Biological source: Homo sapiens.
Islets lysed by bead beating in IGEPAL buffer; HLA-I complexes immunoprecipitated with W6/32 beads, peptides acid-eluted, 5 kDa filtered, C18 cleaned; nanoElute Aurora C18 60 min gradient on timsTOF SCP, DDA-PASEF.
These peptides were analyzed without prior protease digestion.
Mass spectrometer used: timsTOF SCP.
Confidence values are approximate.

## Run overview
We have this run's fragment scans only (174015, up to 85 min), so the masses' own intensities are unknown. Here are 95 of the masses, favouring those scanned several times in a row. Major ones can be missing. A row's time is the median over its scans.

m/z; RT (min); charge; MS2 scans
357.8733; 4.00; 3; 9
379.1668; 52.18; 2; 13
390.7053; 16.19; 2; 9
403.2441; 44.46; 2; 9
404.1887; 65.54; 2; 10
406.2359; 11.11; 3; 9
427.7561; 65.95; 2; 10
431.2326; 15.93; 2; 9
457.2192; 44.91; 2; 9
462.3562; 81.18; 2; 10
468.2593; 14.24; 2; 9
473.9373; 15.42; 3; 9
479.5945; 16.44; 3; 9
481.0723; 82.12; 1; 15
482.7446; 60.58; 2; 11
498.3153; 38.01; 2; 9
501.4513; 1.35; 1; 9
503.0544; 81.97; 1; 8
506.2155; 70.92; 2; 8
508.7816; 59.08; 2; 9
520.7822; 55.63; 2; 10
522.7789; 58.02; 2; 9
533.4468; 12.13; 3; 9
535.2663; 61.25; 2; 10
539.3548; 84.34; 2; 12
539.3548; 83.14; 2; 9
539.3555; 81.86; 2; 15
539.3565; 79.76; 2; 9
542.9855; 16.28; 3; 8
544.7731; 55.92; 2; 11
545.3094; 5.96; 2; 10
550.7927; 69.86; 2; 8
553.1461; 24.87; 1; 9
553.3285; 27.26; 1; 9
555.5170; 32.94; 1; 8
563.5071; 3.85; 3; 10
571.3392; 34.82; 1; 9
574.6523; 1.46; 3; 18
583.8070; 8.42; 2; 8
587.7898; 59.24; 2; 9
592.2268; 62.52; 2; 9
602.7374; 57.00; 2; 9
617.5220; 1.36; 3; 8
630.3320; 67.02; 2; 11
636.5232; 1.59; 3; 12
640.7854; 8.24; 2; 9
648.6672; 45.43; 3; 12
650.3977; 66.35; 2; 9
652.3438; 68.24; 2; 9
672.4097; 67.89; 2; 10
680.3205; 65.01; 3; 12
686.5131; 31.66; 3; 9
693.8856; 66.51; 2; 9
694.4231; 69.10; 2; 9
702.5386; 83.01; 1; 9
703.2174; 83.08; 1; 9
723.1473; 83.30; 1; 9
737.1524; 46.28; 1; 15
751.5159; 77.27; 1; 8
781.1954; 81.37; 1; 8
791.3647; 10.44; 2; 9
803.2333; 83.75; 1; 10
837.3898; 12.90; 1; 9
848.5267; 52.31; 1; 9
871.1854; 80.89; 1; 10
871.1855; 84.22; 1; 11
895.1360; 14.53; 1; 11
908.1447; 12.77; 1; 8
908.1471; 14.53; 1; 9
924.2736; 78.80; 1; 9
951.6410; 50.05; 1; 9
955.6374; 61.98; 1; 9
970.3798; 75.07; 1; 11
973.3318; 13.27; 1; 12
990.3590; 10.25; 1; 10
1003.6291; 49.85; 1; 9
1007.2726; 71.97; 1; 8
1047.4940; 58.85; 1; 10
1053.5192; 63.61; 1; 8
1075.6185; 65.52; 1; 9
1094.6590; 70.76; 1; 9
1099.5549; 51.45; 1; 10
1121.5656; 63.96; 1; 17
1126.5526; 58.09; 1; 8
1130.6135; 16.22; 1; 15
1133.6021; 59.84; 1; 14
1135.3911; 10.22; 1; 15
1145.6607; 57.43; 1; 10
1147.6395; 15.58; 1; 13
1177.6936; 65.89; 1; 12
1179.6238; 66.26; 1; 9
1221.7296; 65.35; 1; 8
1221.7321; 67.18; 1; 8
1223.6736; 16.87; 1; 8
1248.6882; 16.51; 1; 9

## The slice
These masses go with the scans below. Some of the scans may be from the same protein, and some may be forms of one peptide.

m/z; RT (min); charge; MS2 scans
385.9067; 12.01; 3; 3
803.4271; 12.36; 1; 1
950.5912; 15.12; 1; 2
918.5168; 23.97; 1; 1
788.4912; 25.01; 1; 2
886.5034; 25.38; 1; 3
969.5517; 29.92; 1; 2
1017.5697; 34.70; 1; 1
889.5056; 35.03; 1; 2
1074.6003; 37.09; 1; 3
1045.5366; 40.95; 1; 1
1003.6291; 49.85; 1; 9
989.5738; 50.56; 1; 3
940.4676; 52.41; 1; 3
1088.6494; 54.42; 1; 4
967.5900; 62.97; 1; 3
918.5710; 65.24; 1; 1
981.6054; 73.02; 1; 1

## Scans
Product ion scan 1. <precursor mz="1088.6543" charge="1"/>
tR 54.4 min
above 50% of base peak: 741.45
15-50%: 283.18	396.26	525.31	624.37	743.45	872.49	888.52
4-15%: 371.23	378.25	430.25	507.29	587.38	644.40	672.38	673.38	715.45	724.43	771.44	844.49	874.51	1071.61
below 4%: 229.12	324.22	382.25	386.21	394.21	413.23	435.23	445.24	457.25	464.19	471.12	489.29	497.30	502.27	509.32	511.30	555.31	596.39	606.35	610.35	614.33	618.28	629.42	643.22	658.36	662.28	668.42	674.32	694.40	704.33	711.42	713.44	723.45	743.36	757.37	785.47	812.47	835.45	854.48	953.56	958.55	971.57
Plausible peptides:
#1 SLFPGKLEVV | 99%
Ions assigned: 283.18 (int(PGK)); 371.23 (int(KLE)); 396.26 (int(PGKL)); 430.25 (int(FPGK)); 445.24 (b4); 502.27 (b5); 525.31 (int(PGKLE)); 587.38 (y5); 624.37 (int(PGKLEV)); 644.40 (y6); 715.45 (a7); 723.45 (y7-H2O); 724.43 (y7-NH3); 741.45 (y7); 743.45 (b7); 844.49 (a8); 854.48 (b8-H2O); 872.49 (b8); 888.52 (y8); 953.56 (b9-H2O); 971.57 (b9); 1071.61 (p-NH3)

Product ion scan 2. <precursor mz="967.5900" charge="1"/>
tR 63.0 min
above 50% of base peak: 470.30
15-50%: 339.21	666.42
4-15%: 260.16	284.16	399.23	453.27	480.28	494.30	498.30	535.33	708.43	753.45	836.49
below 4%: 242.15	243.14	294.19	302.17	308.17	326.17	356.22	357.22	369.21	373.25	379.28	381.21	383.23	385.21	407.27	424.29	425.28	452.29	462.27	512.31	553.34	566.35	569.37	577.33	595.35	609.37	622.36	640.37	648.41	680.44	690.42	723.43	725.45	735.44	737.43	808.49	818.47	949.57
Plausible peptides:
#1 TLSPVPLQL | 99%
Ions assigned: 242.15 (y2-H2O); 260.16 (y2); 284.16 (int(SPV)); 294.19 (int(PVP)); 302.17 (b3); 339.21 (int(PLQ)); 373.25 (y3); 381.21 (b4-H2O); 399.23 (b4); 407.27 (int(PVPL)); 452.29 (y4-H2O); 453.27 (y4-NH3); 470.30 (y4); 480.28 (b5-H2O); 498.30 (b5); 535.33 (int(PVPLQ)); 569.37 (y5); 577.33 (b6-H2O); 595.35 (b6); 666.42 (y6); 680.44 (a7); 690.42 (b7-H2O); 708.43 (b7); 735.44 (y7-H2O); 753.45 (y7); 808.49 (a8); 836.49 (b8); 949.57 (p-H2O)

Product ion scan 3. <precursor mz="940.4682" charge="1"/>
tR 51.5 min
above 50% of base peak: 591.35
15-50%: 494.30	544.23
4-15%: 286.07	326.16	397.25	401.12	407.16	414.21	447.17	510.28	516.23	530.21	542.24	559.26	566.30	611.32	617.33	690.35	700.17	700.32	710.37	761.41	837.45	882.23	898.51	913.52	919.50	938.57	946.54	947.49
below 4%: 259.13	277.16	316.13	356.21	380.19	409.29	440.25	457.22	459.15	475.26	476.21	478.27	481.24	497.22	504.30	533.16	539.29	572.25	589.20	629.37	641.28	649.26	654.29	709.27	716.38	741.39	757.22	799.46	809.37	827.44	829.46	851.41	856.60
Plausible peptides:
#1 SMMPPPPAL | 99%
Ions assigned: 397.25 (y4); 447.17 (b4); 494.30 (y5); 516.23 (a5); 544.23 (b5); 591.35 (y6); 641.28 (b6); 809.37 (b8)

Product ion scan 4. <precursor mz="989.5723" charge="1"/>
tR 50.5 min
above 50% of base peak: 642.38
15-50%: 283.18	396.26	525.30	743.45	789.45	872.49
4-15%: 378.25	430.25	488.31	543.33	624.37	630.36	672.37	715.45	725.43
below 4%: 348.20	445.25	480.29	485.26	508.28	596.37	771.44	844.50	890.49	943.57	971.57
Against scan 1, this peptide measures about 99.08 Da lighter. Shared peaks include that scan's b4, b7 and b8. Shifted by that mass: scan 1's y7 to 642.38 (y6 here), y8 to 789.45 (y7 here).
Plausible peptides:
#1 SLFPGKLEV | 99%
Ions assigned: 283.18 (int(PGK)); 348.20 (b3); 396.26 (int(PGKL)); 430.25 (int(FPGK)); 445.25 (b4); 488.31 (y4); 525.30 (int(PGKLE)); 624.37 (y6-H2O); 630.36 (b6); 642.38 (y6); 715.45 (a7); 725.43 (b7-H2O); 743.45 (b7); 771.44 (y7-H2O); 789.45 (y7); 844.50 (a8); 872.49 (b8)

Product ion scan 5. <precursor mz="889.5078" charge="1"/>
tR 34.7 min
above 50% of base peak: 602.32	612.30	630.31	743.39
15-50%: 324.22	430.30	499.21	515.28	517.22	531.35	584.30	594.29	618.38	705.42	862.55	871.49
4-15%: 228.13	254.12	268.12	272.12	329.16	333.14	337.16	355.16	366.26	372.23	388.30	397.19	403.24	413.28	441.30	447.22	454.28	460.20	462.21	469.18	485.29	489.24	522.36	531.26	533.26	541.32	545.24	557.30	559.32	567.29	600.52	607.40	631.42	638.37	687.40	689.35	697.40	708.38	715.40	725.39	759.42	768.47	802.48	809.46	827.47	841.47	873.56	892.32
Plausible peptides:
#1 SPSSTGLLK | 99%
Ions assigned: 272.12 (b3); 333.14 (int(SSTG)); 413.28 (y4-NH3); 430.30 (y4); 460.20 (b5); 499.21 (b6-H2O); 517.22 (b6); 531.35 (y5); 602.32 (a7); 612.30 (b7-H2O); 618.38 (y6); 630.31 (b7); 687.40 (y7-H2O); 705.42 (y7); 715.40 (a8); 725.39 (b8-H2O); 743.39 (b8); 871.49 (p-H2O)

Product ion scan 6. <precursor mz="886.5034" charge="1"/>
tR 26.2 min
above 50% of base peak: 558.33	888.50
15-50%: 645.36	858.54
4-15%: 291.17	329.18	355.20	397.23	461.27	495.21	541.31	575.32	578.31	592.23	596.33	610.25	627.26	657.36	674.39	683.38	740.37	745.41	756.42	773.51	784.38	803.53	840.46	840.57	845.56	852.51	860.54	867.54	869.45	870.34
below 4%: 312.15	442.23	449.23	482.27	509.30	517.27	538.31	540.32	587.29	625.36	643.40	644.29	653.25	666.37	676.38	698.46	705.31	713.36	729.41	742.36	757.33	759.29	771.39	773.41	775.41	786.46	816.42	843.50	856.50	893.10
Plausible peptides:
#1 LQSPGLSGK | 99%
Ions assigned: 291.17 (y3); 329.18 (b3); 355.20 (int(SPGL)); 461.27 (y5); 540.32 (y6-H2O); 541.31 (y6-NH3); 558.33 (y6); 578.31 (b6-H2O); 596.33 (b6); 645.36 (y7); 666.37 (b7-NH3); 683.38 (b7); 740.37 (b8); 773.41 (y8); 869.45 (p-NH3)

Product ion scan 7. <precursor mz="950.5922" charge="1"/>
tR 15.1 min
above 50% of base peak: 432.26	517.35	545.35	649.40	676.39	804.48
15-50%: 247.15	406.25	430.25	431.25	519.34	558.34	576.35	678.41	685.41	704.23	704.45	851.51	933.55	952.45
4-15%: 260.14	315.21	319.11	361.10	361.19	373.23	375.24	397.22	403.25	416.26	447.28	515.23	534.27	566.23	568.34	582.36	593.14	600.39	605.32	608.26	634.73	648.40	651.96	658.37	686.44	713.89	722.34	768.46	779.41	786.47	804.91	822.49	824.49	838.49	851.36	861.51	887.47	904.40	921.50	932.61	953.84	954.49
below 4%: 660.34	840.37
Plausible peptides:
#1 VFKGIMKK | 99%
Ions assigned: 247.15 (b2); 260.14 (int(MK)); 373.23 (int(IMK)); 375.24 (b3); 406.25 (y3); 430.25 (int(KGIM)); 432.26 (b4); 517.35 (a5); 519.34 (y4); 545.35 (b5); 576.35 (y5); 648.40 (a6); 658.37 (b6-H2O); 676.39 (b6); 704.45 (y6); 786.47 (b7-H2O); 804.48 (b7); 851.51 (y7); 933.55 (p-NH3)

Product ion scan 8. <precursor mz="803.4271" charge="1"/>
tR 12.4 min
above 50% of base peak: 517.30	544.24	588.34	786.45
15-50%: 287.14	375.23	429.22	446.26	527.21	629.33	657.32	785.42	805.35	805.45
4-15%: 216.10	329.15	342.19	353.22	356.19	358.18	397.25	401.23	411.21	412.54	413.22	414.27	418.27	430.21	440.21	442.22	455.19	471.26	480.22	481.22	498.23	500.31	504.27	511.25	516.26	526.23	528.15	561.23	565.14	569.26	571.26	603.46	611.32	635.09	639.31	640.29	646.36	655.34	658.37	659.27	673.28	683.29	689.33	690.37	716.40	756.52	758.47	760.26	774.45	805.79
Plausible peptides:
#1 SQAAADLK | 99%
Ions assigned: 216.10 (b2); 287.14 (b3); 329.15 (int(AAAD)); 358.18 (b4); 375.23 (y3); 411.21 (b5-H2O); 429.22 (b5); 446.26 (y4); 517.30 (y5); 526.23 (b6-H2O); 527.21 (b6-NH3); 544.24 (b6); 588.34 (y6); 629.33 (a7); 639.31 (b7-H2O); 640.29 (b7-NH3); 657.32 (b7); 716.40 (y7); 785.42 (p-H2O)

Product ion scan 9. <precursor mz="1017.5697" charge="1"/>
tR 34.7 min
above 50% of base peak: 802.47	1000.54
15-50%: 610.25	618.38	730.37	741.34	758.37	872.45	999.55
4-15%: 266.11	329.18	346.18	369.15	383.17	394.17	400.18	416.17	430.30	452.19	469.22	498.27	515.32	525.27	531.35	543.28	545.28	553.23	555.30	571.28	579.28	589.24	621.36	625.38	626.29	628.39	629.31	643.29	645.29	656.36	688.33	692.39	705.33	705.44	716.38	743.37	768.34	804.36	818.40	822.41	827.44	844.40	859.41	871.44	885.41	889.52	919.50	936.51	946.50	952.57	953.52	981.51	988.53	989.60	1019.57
Relative to scan 5, the neutral mass is about 128.06 Da heavier. The peaks in common include scan 5's y4, y5 and y6. Moved by the same mass: scan 5's b3 to 400.18 (b4 here), b6 to 645.29 (b7 here), b7 to 758.37 (b8 here), b8 to 871.44 (b9 here).
Plausible peptides:
#1 QSPSSTGLLK | 99%
Ions assigned: 400.18 (b4); 430.30 (y4); 531.35 (y5); 543.28 (int(PSSTGL)); 618.38 (y6); 645.29 (b7); 730.37 (a8); 741.34 (b8-NH3); 758.37 (b8); 802.47 (y8); 871.44 (b9); 872.45 (y9-NH3); 889.52 (y9); 999.55 (p-H2O); 1000.54 (p-NH3)

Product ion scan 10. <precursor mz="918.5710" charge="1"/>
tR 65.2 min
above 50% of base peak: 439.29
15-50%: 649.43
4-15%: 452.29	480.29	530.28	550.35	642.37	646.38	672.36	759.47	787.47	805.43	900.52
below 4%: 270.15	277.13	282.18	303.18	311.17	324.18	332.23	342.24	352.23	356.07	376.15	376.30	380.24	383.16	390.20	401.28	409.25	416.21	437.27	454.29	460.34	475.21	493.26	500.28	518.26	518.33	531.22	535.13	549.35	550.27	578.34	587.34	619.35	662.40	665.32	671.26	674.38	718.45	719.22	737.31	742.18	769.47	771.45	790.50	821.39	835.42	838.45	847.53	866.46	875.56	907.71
Plausible peptides:
#1 APTPLPPLL | 98%
Ions assigned: 270.15 (b3); 342.24 (y3); 409.25 (int(PTPL)); 439.29 (y4); 452.29 (a5); 480.29 (b5); 518.33 (int(PLPPL)); 649.43 (y6); 674.38 (b7); 759.47 (a8); 769.47 (b8-H2O); 787.47 (b8); 847.53 (y8)

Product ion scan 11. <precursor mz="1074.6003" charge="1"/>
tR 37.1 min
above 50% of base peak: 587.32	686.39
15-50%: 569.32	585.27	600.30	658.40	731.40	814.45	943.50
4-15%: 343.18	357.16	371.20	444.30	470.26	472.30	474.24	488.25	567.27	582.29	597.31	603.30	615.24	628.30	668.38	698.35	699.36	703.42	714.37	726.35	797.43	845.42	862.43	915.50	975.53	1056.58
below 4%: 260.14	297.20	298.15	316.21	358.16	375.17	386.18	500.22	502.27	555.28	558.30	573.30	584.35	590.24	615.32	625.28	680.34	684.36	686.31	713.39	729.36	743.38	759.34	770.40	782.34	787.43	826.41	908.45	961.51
Plausible peptides:
#1 VLMKDVQEI | 99%
Ions assigned: 260.14 (int(MK)); 316.21 (a3); 371.20 (y3-H2O); 375.17 (int(MKD)); 444.30 (a4); 470.26 (y4-H2O); 472.30 (b4); 474.24 (int(MKDV)); 488.25 (int(LMKD)); 569.32 (b5-H2O); 587.32 (b5); 603.30 (y5); 658.40 (a6); 668.38 (b6-H2O); 686.39 (b6); 713.39 (y6-H2O); 714.37 (y6-NH3); 731.40 (y6); 797.43 (b7-NH3); 814.45 (b7); 845.42 (y7-NH3); 862.43 (y7); 915.50 (a8); 943.50 (b8); 975.53 (y8); 1056.58 (p-H2O)

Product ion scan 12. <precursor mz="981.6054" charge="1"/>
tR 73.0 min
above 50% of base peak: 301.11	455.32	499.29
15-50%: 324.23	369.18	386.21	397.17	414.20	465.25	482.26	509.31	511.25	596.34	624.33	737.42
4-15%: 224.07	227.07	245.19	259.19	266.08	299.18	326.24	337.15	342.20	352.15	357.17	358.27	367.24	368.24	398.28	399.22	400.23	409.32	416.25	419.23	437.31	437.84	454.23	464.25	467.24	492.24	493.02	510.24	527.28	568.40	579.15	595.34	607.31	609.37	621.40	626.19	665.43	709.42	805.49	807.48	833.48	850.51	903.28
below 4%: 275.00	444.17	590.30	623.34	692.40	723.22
Plausible peptides:
#1 GQDLLPLLL | 99%
Ions assigned: 245.19 (y2); 301.11 (b3); 324.23 (int(LLP)); 342.20 (int(DLL)); 357.17 (int(QDL)); 358.27 (y3); 386.21 (a4); 397.17 (b4-NH3); 414.20 (b4); 437.31 (y4-H2O); 455.32 (y4); 499.29 (a5); 527.28 (b5); 568.40 (y5); 596.34 (a6); 607.31 (b6-NH3); 624.33 (b6); 709.42 (a7); 737.42 (b7); 833.48 (b8-NH3); 850.51 (b8)

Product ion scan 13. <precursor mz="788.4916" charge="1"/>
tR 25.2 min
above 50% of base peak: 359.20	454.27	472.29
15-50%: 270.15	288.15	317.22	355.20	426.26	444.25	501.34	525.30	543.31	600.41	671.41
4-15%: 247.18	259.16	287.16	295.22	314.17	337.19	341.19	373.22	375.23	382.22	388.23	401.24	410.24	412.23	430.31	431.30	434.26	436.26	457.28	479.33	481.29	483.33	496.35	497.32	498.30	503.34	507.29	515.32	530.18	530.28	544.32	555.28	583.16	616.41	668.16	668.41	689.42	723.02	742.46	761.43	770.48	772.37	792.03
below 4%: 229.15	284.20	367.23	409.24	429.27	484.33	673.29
Plausible peptides:
#1 STVALAKV | 99%
Ions assigned: 288.15 (b3); 317.22 (y3); 341.19 (b4-H2O); 359.20 (b4); 430.31 (y4); 431.30 (y4 iso1); 454.27 (b5-H2O); 472.29 (b5); 484.33 (y5-NH3); 501.34 (y5); 515.32 (a6); 525.30 (b6-H2O); 543.31 (b6); 544.32 (b6 iso1); 600.41 (y6); 671.41 (b7); 770.48 (p-H2O)

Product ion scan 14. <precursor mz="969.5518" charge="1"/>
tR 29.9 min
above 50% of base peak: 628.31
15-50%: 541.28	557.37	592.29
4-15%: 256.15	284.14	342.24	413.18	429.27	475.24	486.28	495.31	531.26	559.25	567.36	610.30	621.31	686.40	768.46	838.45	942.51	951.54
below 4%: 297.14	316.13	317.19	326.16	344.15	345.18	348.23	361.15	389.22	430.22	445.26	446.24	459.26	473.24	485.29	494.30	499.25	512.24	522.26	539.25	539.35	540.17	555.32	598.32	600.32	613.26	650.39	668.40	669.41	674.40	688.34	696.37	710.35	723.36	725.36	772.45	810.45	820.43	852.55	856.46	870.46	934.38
Plausible peptides:
#1 PWEKSPIL | 99%
Ions assigned: 256.15 (a2); 284.14 (b2); 316.13 (int(WE)); 342.24 (y3); 345.18 (int(EKS)); 413.18 (b3); 429.27 (y4); 531.26 (int(WEKS)); 539.35 (y5-H2O); 541.28 (b4); 557.37 (y5); 600.32 (a5); 610.30 (b5-H2O); 628.31 (b5); 668.40 (y6-H2O); 686.40 (y6); 725.36 (b6); 810.45 (a7); 820.43 (b7-H2O); 838.45 (b7); 951.54 (p-H2O)

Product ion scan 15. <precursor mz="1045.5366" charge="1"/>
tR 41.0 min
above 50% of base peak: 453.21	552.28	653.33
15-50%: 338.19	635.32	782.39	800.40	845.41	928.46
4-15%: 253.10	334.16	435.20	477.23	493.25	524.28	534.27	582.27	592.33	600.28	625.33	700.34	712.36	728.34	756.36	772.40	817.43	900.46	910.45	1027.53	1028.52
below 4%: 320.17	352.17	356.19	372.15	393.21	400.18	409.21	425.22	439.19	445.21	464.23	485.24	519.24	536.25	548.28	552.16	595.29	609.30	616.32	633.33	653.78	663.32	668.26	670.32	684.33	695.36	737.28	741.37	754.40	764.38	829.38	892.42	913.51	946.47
Plausible peptides:
#1 SIHDVTFQV | 99%
Ions assigned: 253.10 (int(HD)); 338.19 (b3); 352.17 (int(HDV)); 393.21 (y3); 425.22 (a4); 435.20 (b4-H2O); 453.21 (b4); 477.23 (y4-NH3); 524.28 (a5); 534.27 (b5-H2O); 552.28 (b5); 625.33 (a6); 635.32 (b6-H2O); 653.33 (b6); 772.40 (a7); 782.39 (b7-H2O); 800.40 (b7); 845.41 (y7); 900.46 (a8); 910.45 (b8-H2O); 928.46 (b8); 1027.53 (p-H2O); 1028.52 (p-NH3)

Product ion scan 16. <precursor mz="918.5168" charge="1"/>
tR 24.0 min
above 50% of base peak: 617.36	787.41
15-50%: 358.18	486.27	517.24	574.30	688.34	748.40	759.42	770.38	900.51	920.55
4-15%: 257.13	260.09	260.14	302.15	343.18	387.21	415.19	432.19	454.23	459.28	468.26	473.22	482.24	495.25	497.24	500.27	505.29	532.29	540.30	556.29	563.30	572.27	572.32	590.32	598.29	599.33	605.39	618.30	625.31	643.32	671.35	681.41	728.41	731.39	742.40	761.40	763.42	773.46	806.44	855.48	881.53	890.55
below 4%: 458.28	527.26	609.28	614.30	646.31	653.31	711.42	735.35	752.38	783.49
Plausible peptides:
#1 AVMKSGNVL | 99%
Ions assigned: 260.14 (int(MK)); 302.15 (b3); 358.18 (int(SGNV)); 556.29 (b6-H2O); 574.30 (b6); 617.36 (y6); 688.34 (b7); 748.40 (y7); 759.42 (a8); 770.38 (b8-NH3); 787.41 (b8)

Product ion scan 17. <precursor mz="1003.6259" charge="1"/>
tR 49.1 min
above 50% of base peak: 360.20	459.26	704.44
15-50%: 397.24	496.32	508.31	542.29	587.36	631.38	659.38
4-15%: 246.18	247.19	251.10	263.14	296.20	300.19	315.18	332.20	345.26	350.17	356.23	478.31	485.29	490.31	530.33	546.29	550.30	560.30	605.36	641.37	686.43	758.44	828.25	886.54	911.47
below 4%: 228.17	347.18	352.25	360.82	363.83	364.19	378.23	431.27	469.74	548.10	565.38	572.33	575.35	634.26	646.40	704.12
Plausible peptides:
#1 SLVPVYVKV | 99%
Ions assigned: 228.17 (y2-H2O); 246.18 (y2); 296.20 (int(VPV)); 300.19 (b3); 345.26 (y3); 360.20 (int(PVY)); 397.24 (b4); 459.26 (int(VPVY)); 478.31 (b5-H2O); 490.31 (y4-H2O); 496.32 (b5); 508.31 (y4); 587.36 (int(PVYVK)); 631.38 (a6); 641.37 (b6-H2O); 659.38 (b6); 704.44 (y6); 758.44 (b7); 886.54 (b8)

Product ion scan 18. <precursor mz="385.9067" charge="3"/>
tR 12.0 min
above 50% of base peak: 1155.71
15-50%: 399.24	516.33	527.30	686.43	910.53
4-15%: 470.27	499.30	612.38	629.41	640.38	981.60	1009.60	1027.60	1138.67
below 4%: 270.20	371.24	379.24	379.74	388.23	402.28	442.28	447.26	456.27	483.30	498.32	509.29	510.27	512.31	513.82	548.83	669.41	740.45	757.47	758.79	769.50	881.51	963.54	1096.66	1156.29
Plausible peptides:
#1 RLEAGLNRVK | 99%
Ions assigned: 270.20 (b2); 371.24 (a3); 379.24 (y7^2+); 399.24 (b3); 402.28 (y3); 442.28 (a4); 447.26 (b8-NH3^2+); 470.27 (b4); 498.32 (y4-H2O); 499.30 (y4-NH3); 509.29 (b5-H2O); 510.27 (b5-NH3); 516.33 (y4); 527.30 (b5); 612.38 (y5-NH3); 629.41 (y5); 640.38 (b6); 669.41 (y6-NH3); 686.43 (y6); 740.45 (y7-NH3); 757.47 (y7); 910.53 (b8); 981.60 (y9-H2O); 1009.60 (b9); 1155.71 (p)

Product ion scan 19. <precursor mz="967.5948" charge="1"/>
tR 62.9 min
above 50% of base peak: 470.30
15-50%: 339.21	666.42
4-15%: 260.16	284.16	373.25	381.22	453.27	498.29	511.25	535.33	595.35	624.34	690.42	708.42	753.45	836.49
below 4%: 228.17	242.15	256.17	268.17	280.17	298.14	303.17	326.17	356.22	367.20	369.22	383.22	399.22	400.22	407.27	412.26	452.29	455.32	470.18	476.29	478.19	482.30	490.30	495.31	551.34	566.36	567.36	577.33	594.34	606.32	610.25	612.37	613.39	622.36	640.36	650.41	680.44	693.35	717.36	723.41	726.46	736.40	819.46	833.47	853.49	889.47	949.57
The same precursor as scan 2 and at about the same time. The peaks in common include scan 2's b6, b7, b8, y2, y3, y4, y6 and y7.
Plausible peptides:
#1 TLSPVPLQL | 99%
Ions assigned: 242.15 (y2-H2O); 260.16 (y2); 284.16 (int(SPV)); 339.21 (int(PLQ)); 373.25 (y3); 381.22 (b4-H2O); 399.22 (b4); 400.22 (b4 iso1); 407.27 (int(PVPL)); 452.29 (y4-H2O); 453.27 (y4-NH3); 470.30 (y4); 498.29 (b5); 535.33 (int(PVPLQ)); 577.33 (b6-H2O); 595.35 (b6); 666.42 (y6); 680.44 (a7); 690.42 (b7-H2O); 708.42 (b7); 753.45 (y7); 819.46 (b8-NH3); 836.49 (b8); 949.57 (p-H2O)

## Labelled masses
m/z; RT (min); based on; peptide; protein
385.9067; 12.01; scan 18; RLEAGLNRVK; GNG5
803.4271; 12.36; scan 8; SQAAADLK; GNG5 (or a close relative)
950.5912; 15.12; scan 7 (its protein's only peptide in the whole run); VFKGIMKK; DDX54 (rests on one peptide)
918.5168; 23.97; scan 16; AVMKSGNVL; LAMA5
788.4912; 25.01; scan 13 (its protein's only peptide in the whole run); STVALAKV; LSM14B (or a close relative) (rests on one peptide)
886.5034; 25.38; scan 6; LQSPGLSGK; FLII
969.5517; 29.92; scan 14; PWEKSPIL; IBTK
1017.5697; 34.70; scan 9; QSPSSTGLLK; IBTK
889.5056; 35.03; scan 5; SPSSTGLLK; IBTK
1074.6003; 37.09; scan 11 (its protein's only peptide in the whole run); VLMKDVQEI; LLPH (rests on one peptide)
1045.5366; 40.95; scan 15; SIHDVTFQV; IBTK
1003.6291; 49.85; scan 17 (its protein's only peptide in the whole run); SLVPVYVKV; ADNP2 (rests on one peptide)
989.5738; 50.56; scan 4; SLFPGKLEV; FLII
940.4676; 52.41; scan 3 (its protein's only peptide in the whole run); SMMPPPPAL; TCF7L2 (rests on one peptide)
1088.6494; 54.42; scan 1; SLFPGKLEVV; FLII
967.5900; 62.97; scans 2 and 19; TLSPVPLQL; ARSL
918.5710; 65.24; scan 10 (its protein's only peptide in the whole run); APTPLPPLL; SETD1B (rests on one peptide)
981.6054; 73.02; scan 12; GQDLLPLLL; ARSL

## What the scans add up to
- Scans 1, 4 and 6: 3 peptides of Protein flightless-1 homolog (FLII, Q13045). These scans cover residues 854-862 and 1010-1019 of its 1269 residues.
- Scans 2, 12 and 19: 2 peptides of Arylsulfatase L (ARSL, P51690). These scans cover residues 434-442 and 551-559 of its 589 residues.
- Scans 5, 9, 14 and 15: 4 peptides of Inhibitor of Bruton tyrosine kinase (IBTK, Q9P2D0). These scans cover residues 562-570, 1003-1012 and 1079-1086 of its 1353 residues.
- Scans 8 and 18: 2 peptides of Guanine nucleotide-binding protein G(I)/G(S)/G(O) subunit gamma-5 (GNG5, P63218). These scans cover residues 18-27 and 29-36 of its 68 residues. 1 of the peptides could also come from a close relative.